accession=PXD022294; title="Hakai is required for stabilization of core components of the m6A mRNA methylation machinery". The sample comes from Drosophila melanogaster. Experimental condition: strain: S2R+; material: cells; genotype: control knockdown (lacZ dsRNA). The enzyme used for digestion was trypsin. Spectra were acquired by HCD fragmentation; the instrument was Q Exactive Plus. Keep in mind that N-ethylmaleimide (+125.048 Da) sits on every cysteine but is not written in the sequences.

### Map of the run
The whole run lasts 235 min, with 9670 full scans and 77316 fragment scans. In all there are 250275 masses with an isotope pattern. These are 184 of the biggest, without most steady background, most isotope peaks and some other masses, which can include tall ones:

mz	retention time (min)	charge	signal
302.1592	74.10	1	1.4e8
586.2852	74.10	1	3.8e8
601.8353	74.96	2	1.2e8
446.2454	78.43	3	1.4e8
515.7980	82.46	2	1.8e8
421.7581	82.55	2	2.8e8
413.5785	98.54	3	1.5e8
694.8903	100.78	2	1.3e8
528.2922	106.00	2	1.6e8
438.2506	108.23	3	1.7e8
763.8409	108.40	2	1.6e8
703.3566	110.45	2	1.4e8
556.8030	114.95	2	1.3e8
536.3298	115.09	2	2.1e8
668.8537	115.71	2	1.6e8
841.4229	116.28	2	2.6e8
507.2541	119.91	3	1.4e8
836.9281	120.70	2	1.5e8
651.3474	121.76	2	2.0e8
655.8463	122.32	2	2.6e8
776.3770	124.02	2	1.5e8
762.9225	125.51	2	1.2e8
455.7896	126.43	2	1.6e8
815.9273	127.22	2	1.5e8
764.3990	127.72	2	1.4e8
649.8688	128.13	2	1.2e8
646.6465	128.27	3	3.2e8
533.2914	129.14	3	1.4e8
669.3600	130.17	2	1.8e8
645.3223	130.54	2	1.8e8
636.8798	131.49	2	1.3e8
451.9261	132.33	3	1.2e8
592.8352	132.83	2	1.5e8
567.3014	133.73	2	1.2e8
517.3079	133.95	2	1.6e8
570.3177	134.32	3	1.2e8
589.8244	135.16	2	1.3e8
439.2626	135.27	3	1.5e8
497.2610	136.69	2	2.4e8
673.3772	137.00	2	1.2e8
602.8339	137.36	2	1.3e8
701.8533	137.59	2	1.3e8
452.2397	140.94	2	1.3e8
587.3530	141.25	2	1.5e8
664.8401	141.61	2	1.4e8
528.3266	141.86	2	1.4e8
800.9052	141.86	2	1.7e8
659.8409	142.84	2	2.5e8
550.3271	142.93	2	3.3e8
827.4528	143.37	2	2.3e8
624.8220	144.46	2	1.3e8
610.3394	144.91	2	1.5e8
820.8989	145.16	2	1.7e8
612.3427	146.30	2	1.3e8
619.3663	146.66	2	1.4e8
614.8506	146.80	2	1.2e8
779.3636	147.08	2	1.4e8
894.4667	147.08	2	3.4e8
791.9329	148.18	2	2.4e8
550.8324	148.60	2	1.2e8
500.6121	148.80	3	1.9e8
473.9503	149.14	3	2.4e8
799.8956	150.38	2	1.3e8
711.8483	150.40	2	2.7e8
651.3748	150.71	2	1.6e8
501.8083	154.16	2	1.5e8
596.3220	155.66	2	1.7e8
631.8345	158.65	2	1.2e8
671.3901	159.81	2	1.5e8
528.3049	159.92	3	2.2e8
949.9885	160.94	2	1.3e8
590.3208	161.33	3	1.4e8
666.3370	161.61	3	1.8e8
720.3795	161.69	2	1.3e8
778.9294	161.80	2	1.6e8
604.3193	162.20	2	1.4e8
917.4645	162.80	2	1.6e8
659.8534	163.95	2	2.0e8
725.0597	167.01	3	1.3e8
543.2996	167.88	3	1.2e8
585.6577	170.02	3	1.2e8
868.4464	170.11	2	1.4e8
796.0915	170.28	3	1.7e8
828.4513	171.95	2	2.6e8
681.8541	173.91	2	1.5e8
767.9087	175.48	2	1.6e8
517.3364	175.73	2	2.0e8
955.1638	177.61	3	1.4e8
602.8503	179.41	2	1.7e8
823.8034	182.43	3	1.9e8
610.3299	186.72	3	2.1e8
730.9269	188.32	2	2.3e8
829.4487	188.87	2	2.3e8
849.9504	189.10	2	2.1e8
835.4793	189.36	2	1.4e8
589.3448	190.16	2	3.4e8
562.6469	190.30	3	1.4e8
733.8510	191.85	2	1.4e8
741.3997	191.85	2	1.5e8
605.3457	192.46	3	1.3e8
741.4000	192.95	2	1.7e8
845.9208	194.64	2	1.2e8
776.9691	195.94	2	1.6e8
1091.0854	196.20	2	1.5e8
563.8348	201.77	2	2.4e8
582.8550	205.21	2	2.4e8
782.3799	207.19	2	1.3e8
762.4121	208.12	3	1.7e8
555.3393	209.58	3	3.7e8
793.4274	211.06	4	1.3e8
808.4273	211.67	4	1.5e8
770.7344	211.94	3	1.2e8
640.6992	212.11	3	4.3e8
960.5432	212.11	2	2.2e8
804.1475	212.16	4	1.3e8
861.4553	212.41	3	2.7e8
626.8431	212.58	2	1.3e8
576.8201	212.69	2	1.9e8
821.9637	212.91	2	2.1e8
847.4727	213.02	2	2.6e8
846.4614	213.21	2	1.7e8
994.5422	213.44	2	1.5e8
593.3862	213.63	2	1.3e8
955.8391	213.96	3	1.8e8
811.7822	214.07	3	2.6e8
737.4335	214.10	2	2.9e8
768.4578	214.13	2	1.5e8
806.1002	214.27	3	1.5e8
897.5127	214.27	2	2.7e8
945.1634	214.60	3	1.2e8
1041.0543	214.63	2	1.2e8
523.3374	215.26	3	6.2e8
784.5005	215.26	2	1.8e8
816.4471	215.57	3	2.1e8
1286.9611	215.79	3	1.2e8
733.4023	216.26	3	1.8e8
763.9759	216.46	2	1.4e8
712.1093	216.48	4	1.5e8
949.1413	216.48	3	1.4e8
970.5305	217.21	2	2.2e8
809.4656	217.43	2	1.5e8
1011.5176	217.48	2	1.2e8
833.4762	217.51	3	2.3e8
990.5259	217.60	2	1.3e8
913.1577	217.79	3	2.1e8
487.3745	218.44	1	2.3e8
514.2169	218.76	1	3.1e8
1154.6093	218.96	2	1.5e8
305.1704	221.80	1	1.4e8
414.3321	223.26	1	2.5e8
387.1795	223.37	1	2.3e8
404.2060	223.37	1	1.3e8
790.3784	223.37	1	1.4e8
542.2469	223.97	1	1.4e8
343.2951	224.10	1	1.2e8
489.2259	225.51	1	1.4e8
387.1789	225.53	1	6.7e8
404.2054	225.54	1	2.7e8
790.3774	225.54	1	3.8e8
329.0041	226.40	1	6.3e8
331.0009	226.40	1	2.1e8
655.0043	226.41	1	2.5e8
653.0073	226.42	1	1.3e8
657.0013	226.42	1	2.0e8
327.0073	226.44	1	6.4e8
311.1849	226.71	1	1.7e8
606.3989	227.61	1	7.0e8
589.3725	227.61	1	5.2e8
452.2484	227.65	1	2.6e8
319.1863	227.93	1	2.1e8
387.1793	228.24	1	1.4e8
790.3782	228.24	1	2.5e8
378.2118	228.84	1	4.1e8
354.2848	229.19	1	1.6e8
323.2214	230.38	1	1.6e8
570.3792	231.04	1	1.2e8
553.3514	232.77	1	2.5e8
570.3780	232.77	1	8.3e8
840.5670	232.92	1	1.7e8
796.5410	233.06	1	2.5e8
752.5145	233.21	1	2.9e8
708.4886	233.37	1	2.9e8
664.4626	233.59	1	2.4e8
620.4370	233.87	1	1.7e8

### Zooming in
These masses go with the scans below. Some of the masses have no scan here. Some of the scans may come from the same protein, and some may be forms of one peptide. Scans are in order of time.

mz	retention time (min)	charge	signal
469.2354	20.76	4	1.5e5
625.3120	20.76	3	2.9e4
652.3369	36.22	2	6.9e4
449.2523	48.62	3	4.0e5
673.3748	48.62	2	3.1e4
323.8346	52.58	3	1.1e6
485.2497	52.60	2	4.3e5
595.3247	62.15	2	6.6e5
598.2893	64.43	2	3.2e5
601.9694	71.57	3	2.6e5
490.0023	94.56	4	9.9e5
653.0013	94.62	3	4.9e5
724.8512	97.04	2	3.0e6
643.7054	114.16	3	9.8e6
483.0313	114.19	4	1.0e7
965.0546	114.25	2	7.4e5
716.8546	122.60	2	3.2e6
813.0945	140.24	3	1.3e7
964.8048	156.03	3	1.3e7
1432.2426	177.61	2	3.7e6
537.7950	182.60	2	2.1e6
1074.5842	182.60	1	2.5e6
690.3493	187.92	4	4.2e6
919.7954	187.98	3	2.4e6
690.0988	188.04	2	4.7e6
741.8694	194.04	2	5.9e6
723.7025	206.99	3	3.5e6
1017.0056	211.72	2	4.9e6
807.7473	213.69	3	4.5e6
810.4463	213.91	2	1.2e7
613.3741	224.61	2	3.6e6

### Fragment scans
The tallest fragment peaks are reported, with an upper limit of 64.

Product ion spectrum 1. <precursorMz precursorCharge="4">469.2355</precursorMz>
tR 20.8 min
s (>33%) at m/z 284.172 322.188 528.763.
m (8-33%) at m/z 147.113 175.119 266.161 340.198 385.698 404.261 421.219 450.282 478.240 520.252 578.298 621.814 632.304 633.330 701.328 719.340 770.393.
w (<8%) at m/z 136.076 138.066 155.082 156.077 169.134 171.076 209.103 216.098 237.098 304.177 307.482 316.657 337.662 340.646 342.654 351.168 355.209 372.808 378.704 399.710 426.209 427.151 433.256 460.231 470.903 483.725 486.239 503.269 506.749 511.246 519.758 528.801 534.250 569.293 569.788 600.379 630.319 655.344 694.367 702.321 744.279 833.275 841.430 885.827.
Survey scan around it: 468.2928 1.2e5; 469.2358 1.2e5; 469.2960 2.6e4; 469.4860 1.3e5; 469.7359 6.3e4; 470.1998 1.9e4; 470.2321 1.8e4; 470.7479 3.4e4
Fragment annotation: 175.119 -> y1; 404.261 -> y3; 633.330 -> y5; 770.393 -> y6; 385.698 -> y6++; 841.430 -> y7; 421.219 -> y7++; 478.240 -> y8++; 528.763 -> y9++; 578.298 -> y10++; 621.814 -> y11++; 503.269 -> b4; 632.304 -> b5; 316.657 -> b5++; 719.340 -> b6; 460.231 -> b8++; 519.758 -> y9-H2O++; 520.252 -> y9-NH3++; 569.293 -> y10-H2O++; 569.788 -> y10-NH3++; 486.239 -> b4-NH3; 655.344 -> b6-CH4SO; 701.328 -> b6-H2O; 702.321 -> b6-NH3; 351.168 -> b6-H2O++; 209.103 -> internal-AH; 216.098 -> internal-TN
Possible peptides:
#1 KM[Oxidation]LNESVTNAHNDKTR, probability 0.99
Source protein: RE63961p (CG8793-RA, B7FNQ9)

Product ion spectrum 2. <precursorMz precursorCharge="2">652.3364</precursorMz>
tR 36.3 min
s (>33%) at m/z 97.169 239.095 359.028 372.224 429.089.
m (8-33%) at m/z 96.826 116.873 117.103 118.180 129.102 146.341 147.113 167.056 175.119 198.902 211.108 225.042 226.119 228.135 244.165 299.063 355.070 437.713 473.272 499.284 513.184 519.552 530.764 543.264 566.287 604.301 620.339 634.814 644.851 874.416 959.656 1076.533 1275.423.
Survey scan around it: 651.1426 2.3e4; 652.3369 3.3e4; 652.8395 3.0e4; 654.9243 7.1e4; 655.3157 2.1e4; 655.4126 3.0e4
Fragment annotation: 147.113 -> y1; 372.224 -> y3; 473.272 -> y4; 1076.533 -> y9; 228.135 -> b2; 129.102 -> y1-H2O; 211.108 -> b2-NH3; 620.339 -> parent-CH4SO++
Possible peptides:
#1 VQQM[Oxidation]QSITPQK, probability 0.80
Source protein: RE63961p (CG8793-RA, B7FNQ9), if the peptide is right

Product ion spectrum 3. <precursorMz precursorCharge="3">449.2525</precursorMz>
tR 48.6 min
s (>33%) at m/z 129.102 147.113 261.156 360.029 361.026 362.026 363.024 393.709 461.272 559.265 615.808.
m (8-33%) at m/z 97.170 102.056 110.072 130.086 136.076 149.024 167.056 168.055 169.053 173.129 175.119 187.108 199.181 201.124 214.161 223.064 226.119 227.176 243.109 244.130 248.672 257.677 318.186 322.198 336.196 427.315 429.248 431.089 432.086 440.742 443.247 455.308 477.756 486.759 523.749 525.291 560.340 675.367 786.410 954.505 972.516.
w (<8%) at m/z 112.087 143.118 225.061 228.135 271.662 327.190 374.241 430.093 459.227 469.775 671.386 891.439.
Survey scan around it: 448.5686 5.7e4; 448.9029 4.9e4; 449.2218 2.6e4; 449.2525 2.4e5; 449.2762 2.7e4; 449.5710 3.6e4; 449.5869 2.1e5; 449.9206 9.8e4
Fragment annotation: 147.113 -> y1; 261.156 -> y2; 374.241 -> y3; 461.272 -> y4; 560.340 -> y5; 675.367 -> y6; 891.439 -> y8; 455.308 -> b4; 671.386 -> b6; 336.196 -> b6++; 786.410 -> b7; 393.709 -> b7++; 443.247 -> b8++; 972.516 -> b9; 486.759 -> b9++; 129.102 -> y1-H2O; 130.086 -> y1-NH3; 244.130 -> y2-NH3; 327.190 -> b6-H2O++; 954.505 -> b9-H2O; 477.756 -> b9-H2O++; 427.315 -> a4; 102.056 -> E immonium; 112.087 -> R-NH3 immonium
Possible peptides:
#1 RKGLSEDVSINK, probability 0.99
Source protein: 116 kDa U5 small nuclear ribonucleoprotein component (Dmel\CG4849, Q9VAX8)

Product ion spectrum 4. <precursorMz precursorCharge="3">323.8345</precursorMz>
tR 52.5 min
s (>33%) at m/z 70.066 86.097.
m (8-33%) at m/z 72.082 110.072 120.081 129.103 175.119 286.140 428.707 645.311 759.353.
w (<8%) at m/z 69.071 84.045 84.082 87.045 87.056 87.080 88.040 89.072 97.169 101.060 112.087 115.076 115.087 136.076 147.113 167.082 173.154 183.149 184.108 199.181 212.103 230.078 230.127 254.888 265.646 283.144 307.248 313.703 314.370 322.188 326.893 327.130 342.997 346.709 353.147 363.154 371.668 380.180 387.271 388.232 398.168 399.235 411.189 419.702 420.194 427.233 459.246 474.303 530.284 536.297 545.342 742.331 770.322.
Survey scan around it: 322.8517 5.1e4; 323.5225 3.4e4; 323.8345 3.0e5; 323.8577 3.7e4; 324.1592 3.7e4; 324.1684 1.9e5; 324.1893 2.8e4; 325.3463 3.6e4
Fragment annotation: 175.119 -> y1; 322.188 -> y2; 459.246 -> y3; 230.127 -> y3++; 530.284 -> y4; 265.646 -> y4++; 645.311 -> y5; 759.353 -> y6; 380.180 -> y6++; 428.707 -> y7++; 286.140 -> y7+++; 742.331 -> y6-NH3; 371.668 -> y6-NH3++; 419.702 -> y7-H2O++; 420.194 -> y7-NH3++; 183.149 -> a2; 184.108 -> internal-PN-CO; 212.103 -> internal-PN; 230.078 -> internal-ND; 327.130 -> internal-PND; 398.168 -> internal-PNDA; 70.066 -> P immonium; 86.097 -> L/I immonium; 87.056 -> N immonium; 88.040 -> D immonium; 110.072 -> H immonium; 112.087 -> R-NH3 immonium; 120.081 -> F immonium
Possible peptides:
#1 LPNDAHFR, probability 0.99
Source protein: RE63961p (CG8793-RA, B7FNQ9)

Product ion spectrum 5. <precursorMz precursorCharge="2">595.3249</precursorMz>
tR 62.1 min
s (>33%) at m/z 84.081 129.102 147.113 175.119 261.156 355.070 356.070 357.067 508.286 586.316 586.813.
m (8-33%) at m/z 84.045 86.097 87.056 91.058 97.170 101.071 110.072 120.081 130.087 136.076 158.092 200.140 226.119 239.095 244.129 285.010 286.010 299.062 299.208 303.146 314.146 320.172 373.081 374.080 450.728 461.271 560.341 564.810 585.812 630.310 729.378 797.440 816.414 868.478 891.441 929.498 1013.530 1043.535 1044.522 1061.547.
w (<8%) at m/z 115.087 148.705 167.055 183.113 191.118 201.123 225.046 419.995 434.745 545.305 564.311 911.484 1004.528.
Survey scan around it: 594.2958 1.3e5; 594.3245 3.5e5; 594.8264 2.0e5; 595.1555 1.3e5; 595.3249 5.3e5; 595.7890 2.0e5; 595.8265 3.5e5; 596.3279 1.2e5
Compared with scan 3, this peptide measures about 156.10 Da lighter. The peaks in common include scan 3's y1, y2, y4, y5 and y8. Shifted by that mass: scan 3's b4 to 299.208 (b3 here), b7 to 630.310 (b6 here), b9 to 816.414 (b8 here).
Fragment annotation: 147.113 -> y1; 261.156 -> y2; 461.271 -> y4; 560.341 -> y5; 891.441 -> y8; 1004.528 -> y9; 1061.547 -> y10; 299.208 -> b3; 630.310 -> b6; 729.378 -> b7; 816.414 -> b8; 929.498 -> b9; 1043.535 -> b10; 129.102 -> y1-H2O; 130.087 -> y1-NH3; 244.129 -> y2-NH3; 1044.522 -> y10-NH3; 911.484 -> b9-H2O; 586.316 -> parent-H2O++; 586.813 -> parent-NH3++; 84.045 -> E-H2O immonium; 84.081 -> K-NH3 immonium; 86.097 -> L/I immonium; 87.056 -> N immonium
Possible peptides:
#1 KGLSEDVSINK, probability 0.99
Source protein: 116 kDa U5 small nuclear ribonucleoprotein component (Dmel\CG4849, Q9VAX8)

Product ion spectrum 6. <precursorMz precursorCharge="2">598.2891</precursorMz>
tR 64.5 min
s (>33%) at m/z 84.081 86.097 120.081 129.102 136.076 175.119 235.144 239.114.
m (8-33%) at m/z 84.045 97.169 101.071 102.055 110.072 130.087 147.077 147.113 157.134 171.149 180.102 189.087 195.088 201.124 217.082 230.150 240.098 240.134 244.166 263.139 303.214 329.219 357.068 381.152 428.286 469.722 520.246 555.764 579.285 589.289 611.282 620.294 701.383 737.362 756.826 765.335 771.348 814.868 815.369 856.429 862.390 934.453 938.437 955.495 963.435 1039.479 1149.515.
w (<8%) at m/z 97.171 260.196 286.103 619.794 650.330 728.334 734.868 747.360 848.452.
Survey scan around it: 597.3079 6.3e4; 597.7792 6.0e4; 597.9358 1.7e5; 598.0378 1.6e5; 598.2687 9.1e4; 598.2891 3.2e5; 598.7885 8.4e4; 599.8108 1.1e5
Fragment annotation: none made
Possible peptides: unidentified

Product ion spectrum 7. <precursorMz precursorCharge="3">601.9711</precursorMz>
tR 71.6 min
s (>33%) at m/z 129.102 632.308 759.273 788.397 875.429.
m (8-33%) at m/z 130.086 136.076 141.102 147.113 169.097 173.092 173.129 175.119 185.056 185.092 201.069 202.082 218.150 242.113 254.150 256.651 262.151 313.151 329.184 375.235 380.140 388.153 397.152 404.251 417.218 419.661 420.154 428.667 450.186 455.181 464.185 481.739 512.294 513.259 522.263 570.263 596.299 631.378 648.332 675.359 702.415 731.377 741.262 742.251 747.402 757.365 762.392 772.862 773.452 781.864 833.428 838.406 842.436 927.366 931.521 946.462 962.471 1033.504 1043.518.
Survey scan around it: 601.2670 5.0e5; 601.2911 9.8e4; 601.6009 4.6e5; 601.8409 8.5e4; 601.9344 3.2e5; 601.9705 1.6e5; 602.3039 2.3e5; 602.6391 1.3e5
Fragment annotation: 175.119 -> y1; 262.151 -> y2; 375.235 -> y3; 512.294 -> y4; 256.651 -> y4++; 675.359 -> y5; 762.392 -> y6; 833.428 -> y7; 417.218 -> y7++; 962.471 -> y8; 481.739 -> y8++; 1033.504 -> y9; 781.864 -> y14++; 838.406 -> y15++; 842.436 -> b8; 772.862 -> y14-H2O++; 596.299 -> parent-NH3+++; 136.076 -> Y immonium
Possible peptides:
#1 KLQDASQAEASYHLSR, probability 0.99
Source protein: BcDNA.LD24702 (spd-2, Q9VV79)
Likely co-fragmented peptide: SNM[Oxidation]GHSEPASGVCSVAK (3+), giving 147.113 -> y1; 202.082 -> b2; 218.150 -> y2; 404.251 -> y4; 632.308 -> y5; 731.377 -> y6; 759.273 -> b7; 788.397 -> y7; 875.429 -> y8; 927.366 -> b9; 946.462 -> y9; 1043.518 -> y10

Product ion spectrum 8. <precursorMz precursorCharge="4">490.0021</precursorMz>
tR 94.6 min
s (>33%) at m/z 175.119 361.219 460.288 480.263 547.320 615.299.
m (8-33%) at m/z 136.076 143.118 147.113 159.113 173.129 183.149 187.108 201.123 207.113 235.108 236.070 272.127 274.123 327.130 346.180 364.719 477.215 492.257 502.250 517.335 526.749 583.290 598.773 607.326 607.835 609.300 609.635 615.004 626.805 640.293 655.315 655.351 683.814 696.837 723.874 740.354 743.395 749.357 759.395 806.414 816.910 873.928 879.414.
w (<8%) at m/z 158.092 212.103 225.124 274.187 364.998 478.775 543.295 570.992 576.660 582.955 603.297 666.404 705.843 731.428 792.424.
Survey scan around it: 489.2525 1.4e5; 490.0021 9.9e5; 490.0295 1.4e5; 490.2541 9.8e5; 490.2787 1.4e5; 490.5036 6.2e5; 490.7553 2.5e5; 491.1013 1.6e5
Against scan 4, this peptide measures about 987.50 Da heavier. The peaks in common include that scan's y1. Shifted by that mass, divided by the ion's charge: scan 4's y3++ to 723.874 (y13++ here), y4++ to 759.395 (y14++ here), y6++ to 873.928 (y16++ here).
Fragment annotation: 175.119 -> y1; 274.187 -> y2; 361.219 -> y3; 460.288 -> y4; 547.320 -> y5; 792.424 -> y8; 655.351 -> y12++; 723.874 -> y13++; 759.395 -> y14++; 816.910 -> y15++; 873.928 -> y16++; 582.955 -> y16+++; 583.290 -> b10++; 626.805 -> b11++; 655.315 -> b12++; 705.843 -> b13++; 749.357 -> b14++; 158.092 -> y1-NH3; 696.837 -> b13-H2O++; 740.354 -> b14-H2O++; 183.149 -> a2; 159.113 -> internal-VS-CO; 187.108 -> internal-VS; 212.103 -> internal-PN; 327.130 -> internal-PND
Possible peptides:
#1 LPNDAHFRDVSGTSVSVR, probability 0.99
Source protein: RE63961p (CG8793-RA, B7FNQ9)

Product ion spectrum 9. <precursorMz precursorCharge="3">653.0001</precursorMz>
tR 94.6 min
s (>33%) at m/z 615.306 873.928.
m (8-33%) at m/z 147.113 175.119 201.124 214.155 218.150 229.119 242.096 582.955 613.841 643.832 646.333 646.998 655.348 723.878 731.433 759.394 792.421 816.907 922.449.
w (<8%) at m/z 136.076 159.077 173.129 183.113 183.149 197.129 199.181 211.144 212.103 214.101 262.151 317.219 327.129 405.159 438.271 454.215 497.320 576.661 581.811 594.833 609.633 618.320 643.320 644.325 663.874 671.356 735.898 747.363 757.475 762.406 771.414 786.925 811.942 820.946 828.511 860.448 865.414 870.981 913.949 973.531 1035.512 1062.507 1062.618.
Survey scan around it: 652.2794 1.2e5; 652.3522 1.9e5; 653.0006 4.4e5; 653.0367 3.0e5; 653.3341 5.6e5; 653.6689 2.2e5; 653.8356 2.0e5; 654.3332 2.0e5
The same neutral mass as scan 8, at another charge and at about the same time. The peaks in common include scan 8's y1, y8, y12++, y13++, y14++, y15++, y16++ and y16+++.
Fragment annotation: 175.119 -> y1; 792.421 -> y8; 581.811 -> y11++; 655.348 -> y12++; 723.878 -> y13++; 759.394 -> y14++; 816.907 -> y15++; 873.928 -> y16++; 582.955 -> y16+++; 922.449 -> y17++; 615.306 -> y17+++; 211.144 -> b2; 865.414 -> y16-NH3++; 913.949 -> y17-NH3++; 183.149 -> a2; 646.998 -> parent-H2O+++; 327.129 -> internal-PND
Possible peptides:
#1 LPNDAHFRDVSGTSVSVR, probability 0.99
Source protein: RE63961p (CG8793-RA, B7FNQ9)

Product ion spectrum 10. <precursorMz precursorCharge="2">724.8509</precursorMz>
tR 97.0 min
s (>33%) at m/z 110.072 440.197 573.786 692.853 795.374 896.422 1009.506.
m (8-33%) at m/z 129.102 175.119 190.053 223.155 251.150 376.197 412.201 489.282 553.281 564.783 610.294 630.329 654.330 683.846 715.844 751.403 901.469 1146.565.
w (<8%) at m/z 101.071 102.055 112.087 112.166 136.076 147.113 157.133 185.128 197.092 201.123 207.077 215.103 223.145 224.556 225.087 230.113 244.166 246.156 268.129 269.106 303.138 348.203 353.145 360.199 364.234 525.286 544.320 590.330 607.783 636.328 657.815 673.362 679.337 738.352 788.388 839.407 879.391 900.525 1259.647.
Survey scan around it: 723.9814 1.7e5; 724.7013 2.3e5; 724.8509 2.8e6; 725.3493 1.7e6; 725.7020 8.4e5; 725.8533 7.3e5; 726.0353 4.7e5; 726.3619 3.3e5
Fragment annotation: 175.119 -> y1; 246.156 -> y2; 360.199 -> y3; 610.294 -> y5; 738.352 -> y6; 795.374 -> y7; 896.422 -> y8; 1009.506 -> y9; 1146.565 -> y10; 573.786 -> y10++; 1259.647 -> y11; 630.329 -> y11++; 190.053 -> b1; 303.138 -> b2; 440.197 -> b3; 553.281 -> b4; 654.330 -> b5; 839.407 -> b7; 879.391 -> y8-NH3; 564.783 -> y10-H2O++; 376.197 -> b3-CH4SO; 489.282 -> b4-CH4SO; 590.330 -> b5-CH4SO; 412.201 -> a3; 525.286 -> a4; 692.853 -> parent-CH4SO++; 715.844 -> parent-H2O++; 223.155 -> internal-LH-CO; 251.150 -> internal-LH; 364.234 -> internal-LHL; 101.071 -> Q immonium; 110.072 -> H immonium; 112.087 -> R-NH3 immonium; 136.076 -> Y immonium
Possible peptides:
#1 [Acetyl]-M[Oxidation]LHLTGQSYNAR, probability 0.99
Source protein: RE63961p (CG8793-RA, B7FNQ9)
Likely co-fragmented peptide: ALTQNVEM[Oxidation]KNQLDELQQR (3+), giving 185.128 -> b2; 544.320 -> y4; 673.362 -> y5; 788.388 -> y6; 901.469 -> y7

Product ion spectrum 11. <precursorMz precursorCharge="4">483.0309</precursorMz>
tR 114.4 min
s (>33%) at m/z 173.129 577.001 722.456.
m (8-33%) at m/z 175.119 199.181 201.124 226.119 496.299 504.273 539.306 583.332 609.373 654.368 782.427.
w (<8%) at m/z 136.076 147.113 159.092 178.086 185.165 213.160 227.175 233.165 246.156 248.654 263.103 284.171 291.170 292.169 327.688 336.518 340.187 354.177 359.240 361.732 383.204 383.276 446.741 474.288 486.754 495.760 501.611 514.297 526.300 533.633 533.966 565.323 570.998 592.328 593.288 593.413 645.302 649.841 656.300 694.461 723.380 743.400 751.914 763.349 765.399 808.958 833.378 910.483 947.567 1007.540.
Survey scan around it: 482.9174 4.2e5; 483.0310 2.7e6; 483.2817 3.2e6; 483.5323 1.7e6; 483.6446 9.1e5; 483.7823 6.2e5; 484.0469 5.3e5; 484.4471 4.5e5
Fragment annotation: 175.119 -> y1; 246.156 -> y2; 359.240 -> y3; 496.299 -> y4; 248.654 -> y4++; 583.332 -> y5; 292.169 -> y5++; 654.368 -> y6; 327.688 -> y6++; 782.427 -> y7; 910.483 -> y8; 1007.540 -> y9; 504.273 -> y9++; 336.518 -> y9+++; 751.914 -> y13++; 501.611 -> y13+++; 539.306 -> y14+++; 577.001 -> y15+++; 201.124 -> b2; 565.323 -> y5-H2O; 765.399 -> y7-NH3; 383.204 -> y7-NH3++; 446.741 -> y8-H2O++; 495.760 -> y9-NH3++; 743.400 -> y13-NH3++; 173.129 -> a2; 199.181 -> internal-II-CO; 226.119 -> internal-PQ; 227.175 -> internal-II; 340.187 -> internal-PLE; 354.177 -> internal-PQQ; 383.276 -> internal-IIR
Possible peptides:
#1 SIIIRPLEPQQASHLAR, probability 0.99
Source protein: 116 kDa U5 small nuclear ribonucleoprotein component (Dmel\CG4849, Q9VAX8)

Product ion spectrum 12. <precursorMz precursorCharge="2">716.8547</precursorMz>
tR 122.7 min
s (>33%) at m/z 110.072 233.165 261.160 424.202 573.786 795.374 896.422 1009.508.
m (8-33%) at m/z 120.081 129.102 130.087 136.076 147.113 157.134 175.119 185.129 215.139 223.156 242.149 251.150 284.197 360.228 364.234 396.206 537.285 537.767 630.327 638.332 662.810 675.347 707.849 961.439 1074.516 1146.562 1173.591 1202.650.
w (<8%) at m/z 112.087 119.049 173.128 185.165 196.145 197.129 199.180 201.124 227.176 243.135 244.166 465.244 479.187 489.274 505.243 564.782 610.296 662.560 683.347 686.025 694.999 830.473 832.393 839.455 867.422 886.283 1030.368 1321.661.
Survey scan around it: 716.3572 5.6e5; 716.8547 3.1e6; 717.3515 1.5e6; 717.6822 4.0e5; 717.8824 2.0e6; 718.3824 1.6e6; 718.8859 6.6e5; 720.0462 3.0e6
Relative to scan 10, the neutral mass is about 15.99 Da lighter. The peaks in common include that scan's y1, y5, y7, y8, y9, y10, y10++ and y11++. Moved by the same mass: that scan's b3 to 424.202, b4 to 537.285, b5 to 638.332.
Fragment annotation: 175.119 -> y1; 610.296 -> y5; 795.374 -> y7; 896.422 -> y8; 1009.508 -> y9; 1146.562 -> y10; 573.786 -> y10++; 630.327 -> y11++; 424.202 -> b3; 537.285 -> b4; 638.332 -> b5; 564.782 -> y10-H2O++; 396.206 -> a3; 707.849 -> parent-H2O++; 197.129 -> internal-LT-H2O; 215.139 -> internal-LT; 223.156 -> internal-LH-CO; 251.150 -> internal-LH; 364.234 -> internal-LHL; 110.072 -> H immonium; 112.087 -> R-NH3 immonium; 136.076 -> Y immonium
Possible peptides:
#1 [Acetyl]-MLHLTGQSYNAR, probability 0.99
Source protein: RE63961p (CG8793-RA, B7FNQ9)
Likely co-fragmented peptide: IFVLEETHGFNK (2+), giving 147.113 -> y1; 261.160 -> b2; 360.228 -> b3; 465.244 -> y4; 832.393 -> y7; 961.439 -> y8; 1074.516 -> y9; 1173.591 -> b10

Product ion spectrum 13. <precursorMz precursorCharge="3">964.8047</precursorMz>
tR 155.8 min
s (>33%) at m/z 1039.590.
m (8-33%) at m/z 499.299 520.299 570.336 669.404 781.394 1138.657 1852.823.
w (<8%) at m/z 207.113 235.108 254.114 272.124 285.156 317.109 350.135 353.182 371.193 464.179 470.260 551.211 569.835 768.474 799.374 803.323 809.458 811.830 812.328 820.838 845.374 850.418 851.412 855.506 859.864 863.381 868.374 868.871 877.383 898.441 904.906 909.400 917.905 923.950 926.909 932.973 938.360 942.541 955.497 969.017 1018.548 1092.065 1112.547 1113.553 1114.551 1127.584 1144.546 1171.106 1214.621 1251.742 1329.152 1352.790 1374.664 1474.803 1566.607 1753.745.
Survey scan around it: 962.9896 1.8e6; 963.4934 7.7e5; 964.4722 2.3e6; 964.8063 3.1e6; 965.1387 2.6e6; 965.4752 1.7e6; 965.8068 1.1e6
Fragment annotation: none made
Possible peptides: unidentified
Seems to contain ions of: FSDNSSAM[Oxidation]VGFDHQTIVPSSVVAPGAVR (3+), giving 235.108 -> b2; 350.135 -> b3; 464.179 -> b4; 499.299 -> y5; 551.211 -> b5; 570.336 -> y6; 669.404 -> y7; 768.474 -> y8; 855.506 -> y9; 942.541 -> y10; 1039.590 -> y11; 1138.657 -> y12; 1251.742 -> y13; 1352.790 -> y14; 1753.745 -> b16; 1852.823 -> b17

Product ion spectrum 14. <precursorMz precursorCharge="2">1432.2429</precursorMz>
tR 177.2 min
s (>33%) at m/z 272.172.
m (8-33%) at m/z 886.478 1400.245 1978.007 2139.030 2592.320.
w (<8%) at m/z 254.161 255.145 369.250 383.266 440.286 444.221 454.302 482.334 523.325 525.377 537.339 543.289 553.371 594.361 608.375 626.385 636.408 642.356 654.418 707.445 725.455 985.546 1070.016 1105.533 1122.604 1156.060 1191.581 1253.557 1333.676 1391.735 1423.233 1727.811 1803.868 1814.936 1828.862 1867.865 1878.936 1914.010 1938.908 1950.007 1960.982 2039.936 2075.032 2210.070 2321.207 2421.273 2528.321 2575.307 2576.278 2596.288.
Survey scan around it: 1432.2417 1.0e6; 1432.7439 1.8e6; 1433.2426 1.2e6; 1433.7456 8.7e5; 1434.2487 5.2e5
Fragment annotation: none made
Possible peptides: unknown

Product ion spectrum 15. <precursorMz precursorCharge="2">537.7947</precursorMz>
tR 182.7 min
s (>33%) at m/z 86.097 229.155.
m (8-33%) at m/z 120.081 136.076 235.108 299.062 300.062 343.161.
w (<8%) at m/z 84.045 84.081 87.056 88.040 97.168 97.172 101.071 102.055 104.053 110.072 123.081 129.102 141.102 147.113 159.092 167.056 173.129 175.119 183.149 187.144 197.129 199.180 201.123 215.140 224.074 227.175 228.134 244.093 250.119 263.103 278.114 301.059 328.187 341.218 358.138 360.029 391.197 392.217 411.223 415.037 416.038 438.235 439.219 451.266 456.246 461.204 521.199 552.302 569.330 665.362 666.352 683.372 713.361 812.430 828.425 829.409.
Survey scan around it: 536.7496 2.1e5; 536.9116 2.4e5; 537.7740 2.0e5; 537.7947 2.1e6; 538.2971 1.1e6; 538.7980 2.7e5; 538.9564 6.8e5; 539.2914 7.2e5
Fragment annotation: 229.155 -> y2; 392.217 -> y3; 244.093 -> b2; 343.161 -> b3; 456.246 -> b4; 569.330 -> b5; 683.372 -> b6; 438.235 -> b4-H2O; 439.219 -> b4-NH3; 552.302 -> b5-NH3; 665.362 -> b6-H2O; 666.352 -> b6-NH3; 828.425 -> b7-H2O; 829.409 -> b7-NH3; 101.071 -> a1; 199.180 -> internal-LI-CO; 227.175 -> internal-LI; 228.134 -> internal-IN; 250.119 -> internal-NY-CO; 278.114 -> internal-NY; 328.187 -> internal-DVL; 341.218 -> internal-LIN; 391.197 -> internal-INY; 84.045 -> Q-NH3 immonium; 86.097 -> L/I immonium; 87.056 -> N immonium; 88.040 -> D immonium; 136.076 -> Y immonium
Possible peptides:
#1 QDVLINYPL, probability 0.99
Source protein: 116 kDa U5 small nuclear ribonucleoprotein component (Dmel\CG4849, Q9VAX8)

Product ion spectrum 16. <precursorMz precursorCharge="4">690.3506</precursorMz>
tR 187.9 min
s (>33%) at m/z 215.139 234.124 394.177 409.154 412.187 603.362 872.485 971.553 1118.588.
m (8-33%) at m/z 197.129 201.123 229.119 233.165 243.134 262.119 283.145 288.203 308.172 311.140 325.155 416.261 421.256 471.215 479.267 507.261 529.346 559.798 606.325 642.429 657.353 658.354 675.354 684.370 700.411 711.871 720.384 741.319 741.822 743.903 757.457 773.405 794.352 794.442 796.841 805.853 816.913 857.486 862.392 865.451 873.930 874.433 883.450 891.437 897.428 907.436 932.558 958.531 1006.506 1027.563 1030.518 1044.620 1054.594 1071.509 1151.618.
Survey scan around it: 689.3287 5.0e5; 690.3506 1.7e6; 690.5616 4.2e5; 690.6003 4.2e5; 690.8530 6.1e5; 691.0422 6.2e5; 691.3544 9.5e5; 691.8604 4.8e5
Fragment annotation: 1071.509 -> y10; 773.405 -> y14++; 816.913 -> y15++; 873.930 -> y16++; 471.215 -> b3; 897.428 -> b7; 874.433 -> y16++ iso1
Possible peptides:
#1 WFHPTEVLNSYVVLHEASQGDLSK isolated at M+2, probability 0.70
Source protein: RE63961p (CG8793-RA, B7FNQ9), if the peptide is right

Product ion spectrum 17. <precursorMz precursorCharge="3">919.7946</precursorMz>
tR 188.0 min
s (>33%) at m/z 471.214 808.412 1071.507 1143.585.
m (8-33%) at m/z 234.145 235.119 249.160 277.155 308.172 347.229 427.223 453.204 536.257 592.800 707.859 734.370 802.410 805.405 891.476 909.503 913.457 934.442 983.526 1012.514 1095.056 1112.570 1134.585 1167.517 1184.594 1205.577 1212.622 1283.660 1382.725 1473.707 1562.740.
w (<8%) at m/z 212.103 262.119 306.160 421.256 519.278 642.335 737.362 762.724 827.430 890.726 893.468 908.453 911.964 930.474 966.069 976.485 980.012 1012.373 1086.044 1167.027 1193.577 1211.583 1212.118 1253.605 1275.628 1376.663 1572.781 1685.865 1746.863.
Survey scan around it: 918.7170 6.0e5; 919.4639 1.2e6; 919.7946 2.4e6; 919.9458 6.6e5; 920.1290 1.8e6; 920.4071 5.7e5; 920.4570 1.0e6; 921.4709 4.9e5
Fragment annotation: 234.145 -> y2; 347.229 -> y3; 519.278 -> y5; 734.370 -> y7; 805.405 -> y8; 934.442 -> y9; 1071.507 -> y10; 536.257 -> y10++; 1184.594 -> y11; 592.800 -> y11++; 1283.660 -> y12; 642.335 -> y12++; 1382.725 -> y13; 1746.863 -> y16; 930.474 -> y17++; 980.012 -> y18++; 1095.056 -> y20++; 1143.585 -> y21++; 762.724 -> y21+++; 1212.118 -> y22++; 471.214 -> b3; 1211.583 -> b10; 1473.707 -> b12; 737.362 -> b12++; 1572.781 -> b13; 1685.865 -> b14; 911.964 -> b15++; 976.485 -> b16++; 1205.577 -> b21++; 808.412 -> y15-NH3++; 1086.044 -> y20-H2O++; 1134.585 -> y21-H2O++; 453.204 -> b3-H2O; 1193.577 -> b10-H2O; 1253.605 -> b22-NH3++; 306.160 -> a2; 913.457 -> parent-H2O+++; 235.119 -> internal-HP; 1212.622 -> y22++ iso1
Possible peptides:
#1 WFHPTEVLNSYVVLHEASQGDLSK isolated at M+1, probability 0.99
Source protein: RE63961p (CG8793-RA, B7FNQ9)

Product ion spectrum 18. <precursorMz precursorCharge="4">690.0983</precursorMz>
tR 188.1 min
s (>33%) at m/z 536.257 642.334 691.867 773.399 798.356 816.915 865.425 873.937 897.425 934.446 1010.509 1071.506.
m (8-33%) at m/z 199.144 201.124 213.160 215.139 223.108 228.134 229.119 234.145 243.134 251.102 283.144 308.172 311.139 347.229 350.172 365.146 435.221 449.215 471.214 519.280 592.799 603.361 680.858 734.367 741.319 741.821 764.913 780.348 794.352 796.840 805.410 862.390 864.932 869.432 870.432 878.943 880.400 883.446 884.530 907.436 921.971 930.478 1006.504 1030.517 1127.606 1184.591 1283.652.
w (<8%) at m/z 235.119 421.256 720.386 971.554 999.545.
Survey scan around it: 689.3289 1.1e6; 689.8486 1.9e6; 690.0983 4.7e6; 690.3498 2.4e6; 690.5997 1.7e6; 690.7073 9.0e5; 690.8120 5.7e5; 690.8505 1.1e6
Fragment annotation: 234.145 -> y2; 347.229 -> y3; 519.280 -> y5; 734.367 -> y7; 805.410 -> y8; 934.446 -> y9; 1071.506 -> y10; 536.257 -> y10++; 1184.591 -> y11; 592.799 -> y11++; 1283.652 -> y12; 642.334 -> y12++; 691.867 -> y13++; 773.399 -> y14++; 816.915 -> y15++; 873.937 -> y16++; 930.478 -> y17++; 471.214 -> b3; 798.356 -> b6; 897.425 -> b7; 449.215 -> b7++; 1010.509 -> b8; 864.932 -> y16-H2O++; 865.425 -> y16-NH3++; 921.971 -> y17-NH3++; 780.348 -> b6-H2O; 869.432 -> a7; 199.144 -> internal-VV; 201.124 -> internal-LS; 213.160 -> internal-VL; 223.108 -> internal-SY-CO; 228.134 -> internal-LN; 229.119 -> internal-EV; 235.119 -> internal-HP; 251.102 -> internal-SY; 350.172 -> internal-SYV; 365.146 -> internal-NSY; 870.432 -> a7 iso1
Possible peptides:
#1 WFHPTEVLNSYVVLHEASQGDLSK isolated at M+1, probability 0.99
Source protein: RE63961p (CG8793-RA, B7FNQ9)

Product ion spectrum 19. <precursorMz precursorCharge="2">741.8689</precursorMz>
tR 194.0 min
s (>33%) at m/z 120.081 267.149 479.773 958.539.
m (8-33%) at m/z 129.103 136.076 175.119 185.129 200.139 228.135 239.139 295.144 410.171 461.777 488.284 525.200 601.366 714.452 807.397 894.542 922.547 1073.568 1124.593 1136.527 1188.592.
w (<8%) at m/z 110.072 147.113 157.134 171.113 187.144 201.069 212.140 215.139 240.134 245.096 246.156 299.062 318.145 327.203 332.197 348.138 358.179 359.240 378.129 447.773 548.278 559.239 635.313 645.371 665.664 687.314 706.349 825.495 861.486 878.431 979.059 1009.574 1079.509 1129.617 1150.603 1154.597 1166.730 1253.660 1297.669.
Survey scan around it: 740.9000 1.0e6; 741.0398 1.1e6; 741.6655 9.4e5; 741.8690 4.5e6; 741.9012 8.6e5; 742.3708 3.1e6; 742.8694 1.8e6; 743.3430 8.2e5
Fragment annotation: 175.119 -> y1; 246.156 -> y2; 359.240 -> y3; 488.284 -> y4; 601.366 -> y5; 714.452 -> y6; 861.486 -> y7; 958.539 -> y8; 479.773 -> y8++; 1073.568 -> y9; 1188.592 -> y10; 295.144 -> b2; 410.171 -> b3; 525.200 -> b4; 894.542 -> y8-CH4SO; 447.773 -> y8-CH4SO++; 1009.574 -> y9-CH4SO; 1124.593 -> y10-CH4SO; 267.149 -> a2; 157.134 -> internal-LA-CO; 185.129 -> internal-LA; 245.096 -> internal-PM[Oxidation]; 358.179 -> internal-PM[Oxidation]L; 378.129 -> internal-FDD; 120.081 -> F immonium
Possible peptides:
#1 FFDDPM[Oxidation]LLELAR, probability 0.99
Source protein: 116 kDa U5 small nuclear ribonucleoprotein component (Dmel\CG4849, Q9VAX8)

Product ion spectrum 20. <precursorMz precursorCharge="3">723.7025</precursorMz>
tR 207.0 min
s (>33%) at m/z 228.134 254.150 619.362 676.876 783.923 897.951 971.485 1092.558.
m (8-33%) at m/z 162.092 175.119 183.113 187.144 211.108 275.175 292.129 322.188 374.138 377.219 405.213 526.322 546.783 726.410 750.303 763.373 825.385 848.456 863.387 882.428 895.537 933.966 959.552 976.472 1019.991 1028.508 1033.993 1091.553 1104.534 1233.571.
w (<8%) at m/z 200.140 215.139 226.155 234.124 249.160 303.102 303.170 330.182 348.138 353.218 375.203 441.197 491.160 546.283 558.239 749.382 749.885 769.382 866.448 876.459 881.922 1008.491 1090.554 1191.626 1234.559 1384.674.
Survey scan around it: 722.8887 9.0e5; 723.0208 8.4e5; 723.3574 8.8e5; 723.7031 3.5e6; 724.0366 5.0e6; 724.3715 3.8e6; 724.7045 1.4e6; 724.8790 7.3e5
Fragment annotation: 175.119 -> y1; 895.537 -> y8; 526.322 -> y9++; 619.362 -> y10++; 676.876 -> y11++; 726.410 -> y12++; 783.923 -> y13++; 897.951 -> y14++; 971.485 -> y15++; 1028.508 -> y16++; 228.134 -> b2; 375.203 -> b3; 1019.991 -> y16-NH3++; 211.108 -> b2-NH3; 200.140 -> a2; 187.144 -> internal-TI-CO; 215.139 -> internal-TI; 491.160 -> internal-FCD
Possible peptides:
#1 LNFCDVDWRPPQTILAR, probability 0.99
Source protein: RE63961p (CG8793-RA, B7FNQ9)

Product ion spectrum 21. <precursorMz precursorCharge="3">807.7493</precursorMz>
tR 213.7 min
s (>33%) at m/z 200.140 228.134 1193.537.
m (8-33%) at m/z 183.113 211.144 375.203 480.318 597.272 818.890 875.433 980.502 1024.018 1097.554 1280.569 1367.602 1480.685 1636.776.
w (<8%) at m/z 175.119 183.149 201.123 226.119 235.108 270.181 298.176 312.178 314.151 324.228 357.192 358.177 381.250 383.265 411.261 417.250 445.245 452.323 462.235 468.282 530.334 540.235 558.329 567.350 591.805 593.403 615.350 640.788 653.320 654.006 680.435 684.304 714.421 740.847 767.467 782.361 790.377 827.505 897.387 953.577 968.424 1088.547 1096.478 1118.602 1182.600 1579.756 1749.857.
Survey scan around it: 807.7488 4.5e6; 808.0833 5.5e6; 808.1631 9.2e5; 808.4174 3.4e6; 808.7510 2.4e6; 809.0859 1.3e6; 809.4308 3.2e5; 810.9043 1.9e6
Fragment annotation: 175.119 -> y1; 312.178 -> y2; 540.235 -> y3; 653.320 -> y4; 782.361 -> y5; 897.387 -> y6; 968.424 -> y7; 1096.478 -> y8; 1193.537 -> y9; 597.272 -> y9++; 1280.569 -> y10; 640.788 -> y10++; 1367.602 -> y11; 684.304 -> y11++; 1480.685 -> y12; 740.847 -> y12++; 1579.756 -> y13; 790.377 -> y13++; 1636.776 -> y14; 818.890 -> y14++; 1749.857 -> y15; 875.433 -> y15++; 980.502 -> y17++; 1024.018 -> y18++; 1097.554 -> y19++; 228.134 -> b2; 375.203 -> b3; 462.235 -> b4; 1088.547 -> y19-H2O++; 357.192 -> b3-H2O; 358.177 -> b3-NH3; 200.140 -> a2; 183.113 -> internal-LS-H2O; 183.149 -> internal-PL-CO; 201.123 -> internal-LS; 211.144 -> internal-PL; 226.119 -> internal-PQ; 235.108 -> internal-FS; 270.181 -> internal-IGV; 298.176 -> internal-SPL; 324.228 -> internal-PLI; 381.250 -> internal-PLIG; 383.265 -> internal-LIGV; 411.261 -> internal-SPLI; 445.245 -> internal-IFSP; 480.318 -> internal-PLIGV; 593.403 -> internal-PLIGVL
Possible peptides:
#1 NIFSPLIGVLSSPQADEICHR, probability 0.99
Source protein: RE63961p (CG8793-RA, B7FNQ9)

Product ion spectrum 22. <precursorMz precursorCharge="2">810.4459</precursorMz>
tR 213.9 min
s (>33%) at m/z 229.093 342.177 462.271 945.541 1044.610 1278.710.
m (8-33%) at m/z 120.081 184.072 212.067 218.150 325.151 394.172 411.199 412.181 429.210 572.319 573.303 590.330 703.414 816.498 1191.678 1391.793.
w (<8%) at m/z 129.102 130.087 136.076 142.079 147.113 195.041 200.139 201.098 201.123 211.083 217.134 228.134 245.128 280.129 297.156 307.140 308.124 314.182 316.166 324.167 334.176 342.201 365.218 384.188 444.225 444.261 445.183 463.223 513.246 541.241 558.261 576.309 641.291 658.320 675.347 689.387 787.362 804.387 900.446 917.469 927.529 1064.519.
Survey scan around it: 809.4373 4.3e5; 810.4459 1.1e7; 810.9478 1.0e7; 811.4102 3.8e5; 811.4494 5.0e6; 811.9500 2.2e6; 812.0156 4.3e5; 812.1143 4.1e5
Fragment annotation: 147.113 -> y1; 218.150 -> y2; 365.218 -> y3; 462.271 -> y4; 590.330 -> y5; 703.414 -> y6; 816.498 -> y7; 945.541 -> y8; 1044.610 -> y9; 1191.678 -> y10; 1278.710 -> y11; 1391.793 -> y12; 229.093 -> b2; 342.177 -> b3; 429.210 -> b4; 675.347 -> b6; 804.387 -> b7; 917.469 -> b8; 129.102 -> y1-H2O; 130.087 -> y1-NH3; 200.139 -> y2-H2O; 201.123 -> y2-NH3; 444.261 -> y4-H2O; 573.303 -> y5-NH3; 927.529 -> y8-H2O; 211.083 -> b2-H2O; 212.067 -> b2-NH3; 324.167 -> b3-H2O; 325.151 -> b3-NH3; 411.199 -> b4-H2O; 412.181 -> b4-NH3; 658.320 -> b6-NH3; 787.362 -> b7-NH3; 900.446 -> b8-NH3; 201.098 -> a2; 314.182 -> a3; 217.134 -> internal-PF-CO; 228.134 -> internal-NL; 245.128 -> internal-PF; 316.166 -> internal-PFA; 334.176 -> internal-SFV; 342.201 -> internal-VEL; 444.225 -> internal-QPFA; 120.081 -> F immonium
Possible peptides:
#1 NNLSFVELLQPFAK, probability 0.99
Source protein: RE63961p (CG8793-RA, B7FNQ9)

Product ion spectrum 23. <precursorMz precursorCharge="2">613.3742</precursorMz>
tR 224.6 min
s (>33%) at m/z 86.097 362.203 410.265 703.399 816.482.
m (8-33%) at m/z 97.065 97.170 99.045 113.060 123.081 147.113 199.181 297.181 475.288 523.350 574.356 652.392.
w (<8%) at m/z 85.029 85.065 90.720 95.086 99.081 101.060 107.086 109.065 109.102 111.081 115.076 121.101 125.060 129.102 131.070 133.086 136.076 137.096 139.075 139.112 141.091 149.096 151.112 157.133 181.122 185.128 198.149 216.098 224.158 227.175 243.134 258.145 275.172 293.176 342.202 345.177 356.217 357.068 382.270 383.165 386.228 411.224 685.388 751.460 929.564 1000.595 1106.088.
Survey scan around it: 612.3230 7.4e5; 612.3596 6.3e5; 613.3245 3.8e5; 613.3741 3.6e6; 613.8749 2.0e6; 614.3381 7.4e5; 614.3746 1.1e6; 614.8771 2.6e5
Fragment annotation: none made
Possible peptides: no confident match

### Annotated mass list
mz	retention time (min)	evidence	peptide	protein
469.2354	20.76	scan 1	KM[Oxidation]LNESVTNAHNDKTR	RE63961p (B7FNQ9)
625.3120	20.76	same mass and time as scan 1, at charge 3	KM[Oxidation]LNESVTNAHNDKTR	RE63961p (B7FNQ9)
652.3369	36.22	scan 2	VQQM[Oxidation]QSITPQK (uncertain)	RE63961p (B7FNQ9), if the peptide is right
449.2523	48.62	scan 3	RKGLSEDVSINK	116 kDa U5 small nuclear ribonucleoprotein component (Q9VAX8)
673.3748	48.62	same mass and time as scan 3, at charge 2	RKGLSEDVSINK	116 kDa U5 small nuclear ribonucleoprotein component (Q9VAX8)
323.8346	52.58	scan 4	LPNDAHFR	RE63961p (B7FNQ9)
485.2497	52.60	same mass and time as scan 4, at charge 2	LPNDAHFR	RE63961p (B7FNQ9)
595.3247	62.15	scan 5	KGLSEDVSINK	116 kDa U5 small nuclear ribonucleoprotein component (Q9VAX8)
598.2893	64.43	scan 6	unlabelled	-
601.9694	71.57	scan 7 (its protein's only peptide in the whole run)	KLQDASQAEASYHLSR	spd-2 (rests on one peptide)
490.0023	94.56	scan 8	LPNDAHFRDVSGTSVSVR	RE63961p (B7FNQ9)
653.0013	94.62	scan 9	LPNDAHFRDVSGTSVSVR	RE63961p (B7FNQ9)
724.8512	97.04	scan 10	[Acetyl]-M[Oxidation]LHLTGQSYNAR	RE63961p (B7FNQ9)
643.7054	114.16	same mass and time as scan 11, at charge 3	SIIIRPLEPQQASHLAR	116 kDa U5 small nuclear ribonucleoprotein component (Q9VAX8)
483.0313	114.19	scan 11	SIIIRPLEPQQASHLAR	116 kDa U5 small nuclear ribonucleoprotein component (Q9VAX8)
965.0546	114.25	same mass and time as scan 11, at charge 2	SIIIRPLEPQQASHLAR	116 kDa U5 small nuclear ribonucleoprotein component (Q9VAX8)
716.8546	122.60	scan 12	[Acetyl]-MLHLTGQSYNAR	RE63961p (B7FNQ9)
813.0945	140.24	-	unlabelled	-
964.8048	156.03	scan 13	unlabelled	-
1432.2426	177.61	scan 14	unlabelled	-
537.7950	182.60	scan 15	QDVLINYPL	116 kDa U5 small nuclear ribonucleoprotein component (Q9VAX8)
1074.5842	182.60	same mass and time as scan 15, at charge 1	QDVLINYPL	116 kDa U5 small nuclear ribonucleoprotein component (Q9VAX8)
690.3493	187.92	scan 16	WFHPTEVLNSYVVLHEASQGDLSK isolated at M+2 (uncertain)	RE63961p (B7FNQ9), if the peptide is right
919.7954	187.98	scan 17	WFHPTEVLNSYVVLHEASQGDLSK isolated at M+1	RE63961p (B7FNQ9)
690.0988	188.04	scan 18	WFHPTEVLNSYVVLHEASQGDLSK isolated at M+1	RE63961p (B7FNQ9)
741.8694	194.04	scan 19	FFDDPM[Oxidation]LLELAR	116 kDa U5 small nuclear ribonucleoprotein component (Q9VAX8)
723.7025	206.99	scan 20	LNFCDVDWRPPQTILAR	RE63961p (B7FNQ9)
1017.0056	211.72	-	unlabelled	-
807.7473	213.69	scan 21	NIFSPLIGVLSSPQADEICHR	RE63961p (B7FNQ9)
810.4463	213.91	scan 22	NNLSFVELLQPFAK	RE63961p (B7FNQ9)
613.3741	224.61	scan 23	unlabelled	-

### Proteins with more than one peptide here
- Scans 1, 4, 8, 9, 10, 12, 17, 18, 20, 21 and 22: 8 peptides of RE63961p (CG8793-RA, B7FNQ9). These scans cover residues 1-12, 17-69, 73-105 and 184-207 of its 1319 residues. Scans 2 and 16 may belong here too.
- Scans 3, 5, 11, 15 and 19: 5 peptides of 116 kDa U5 small nuclear ribonucleoprotein component (Dmel\CG4849, Q9VAX8). These scans cover residues 918-934 and 943-975 of its 975 residues.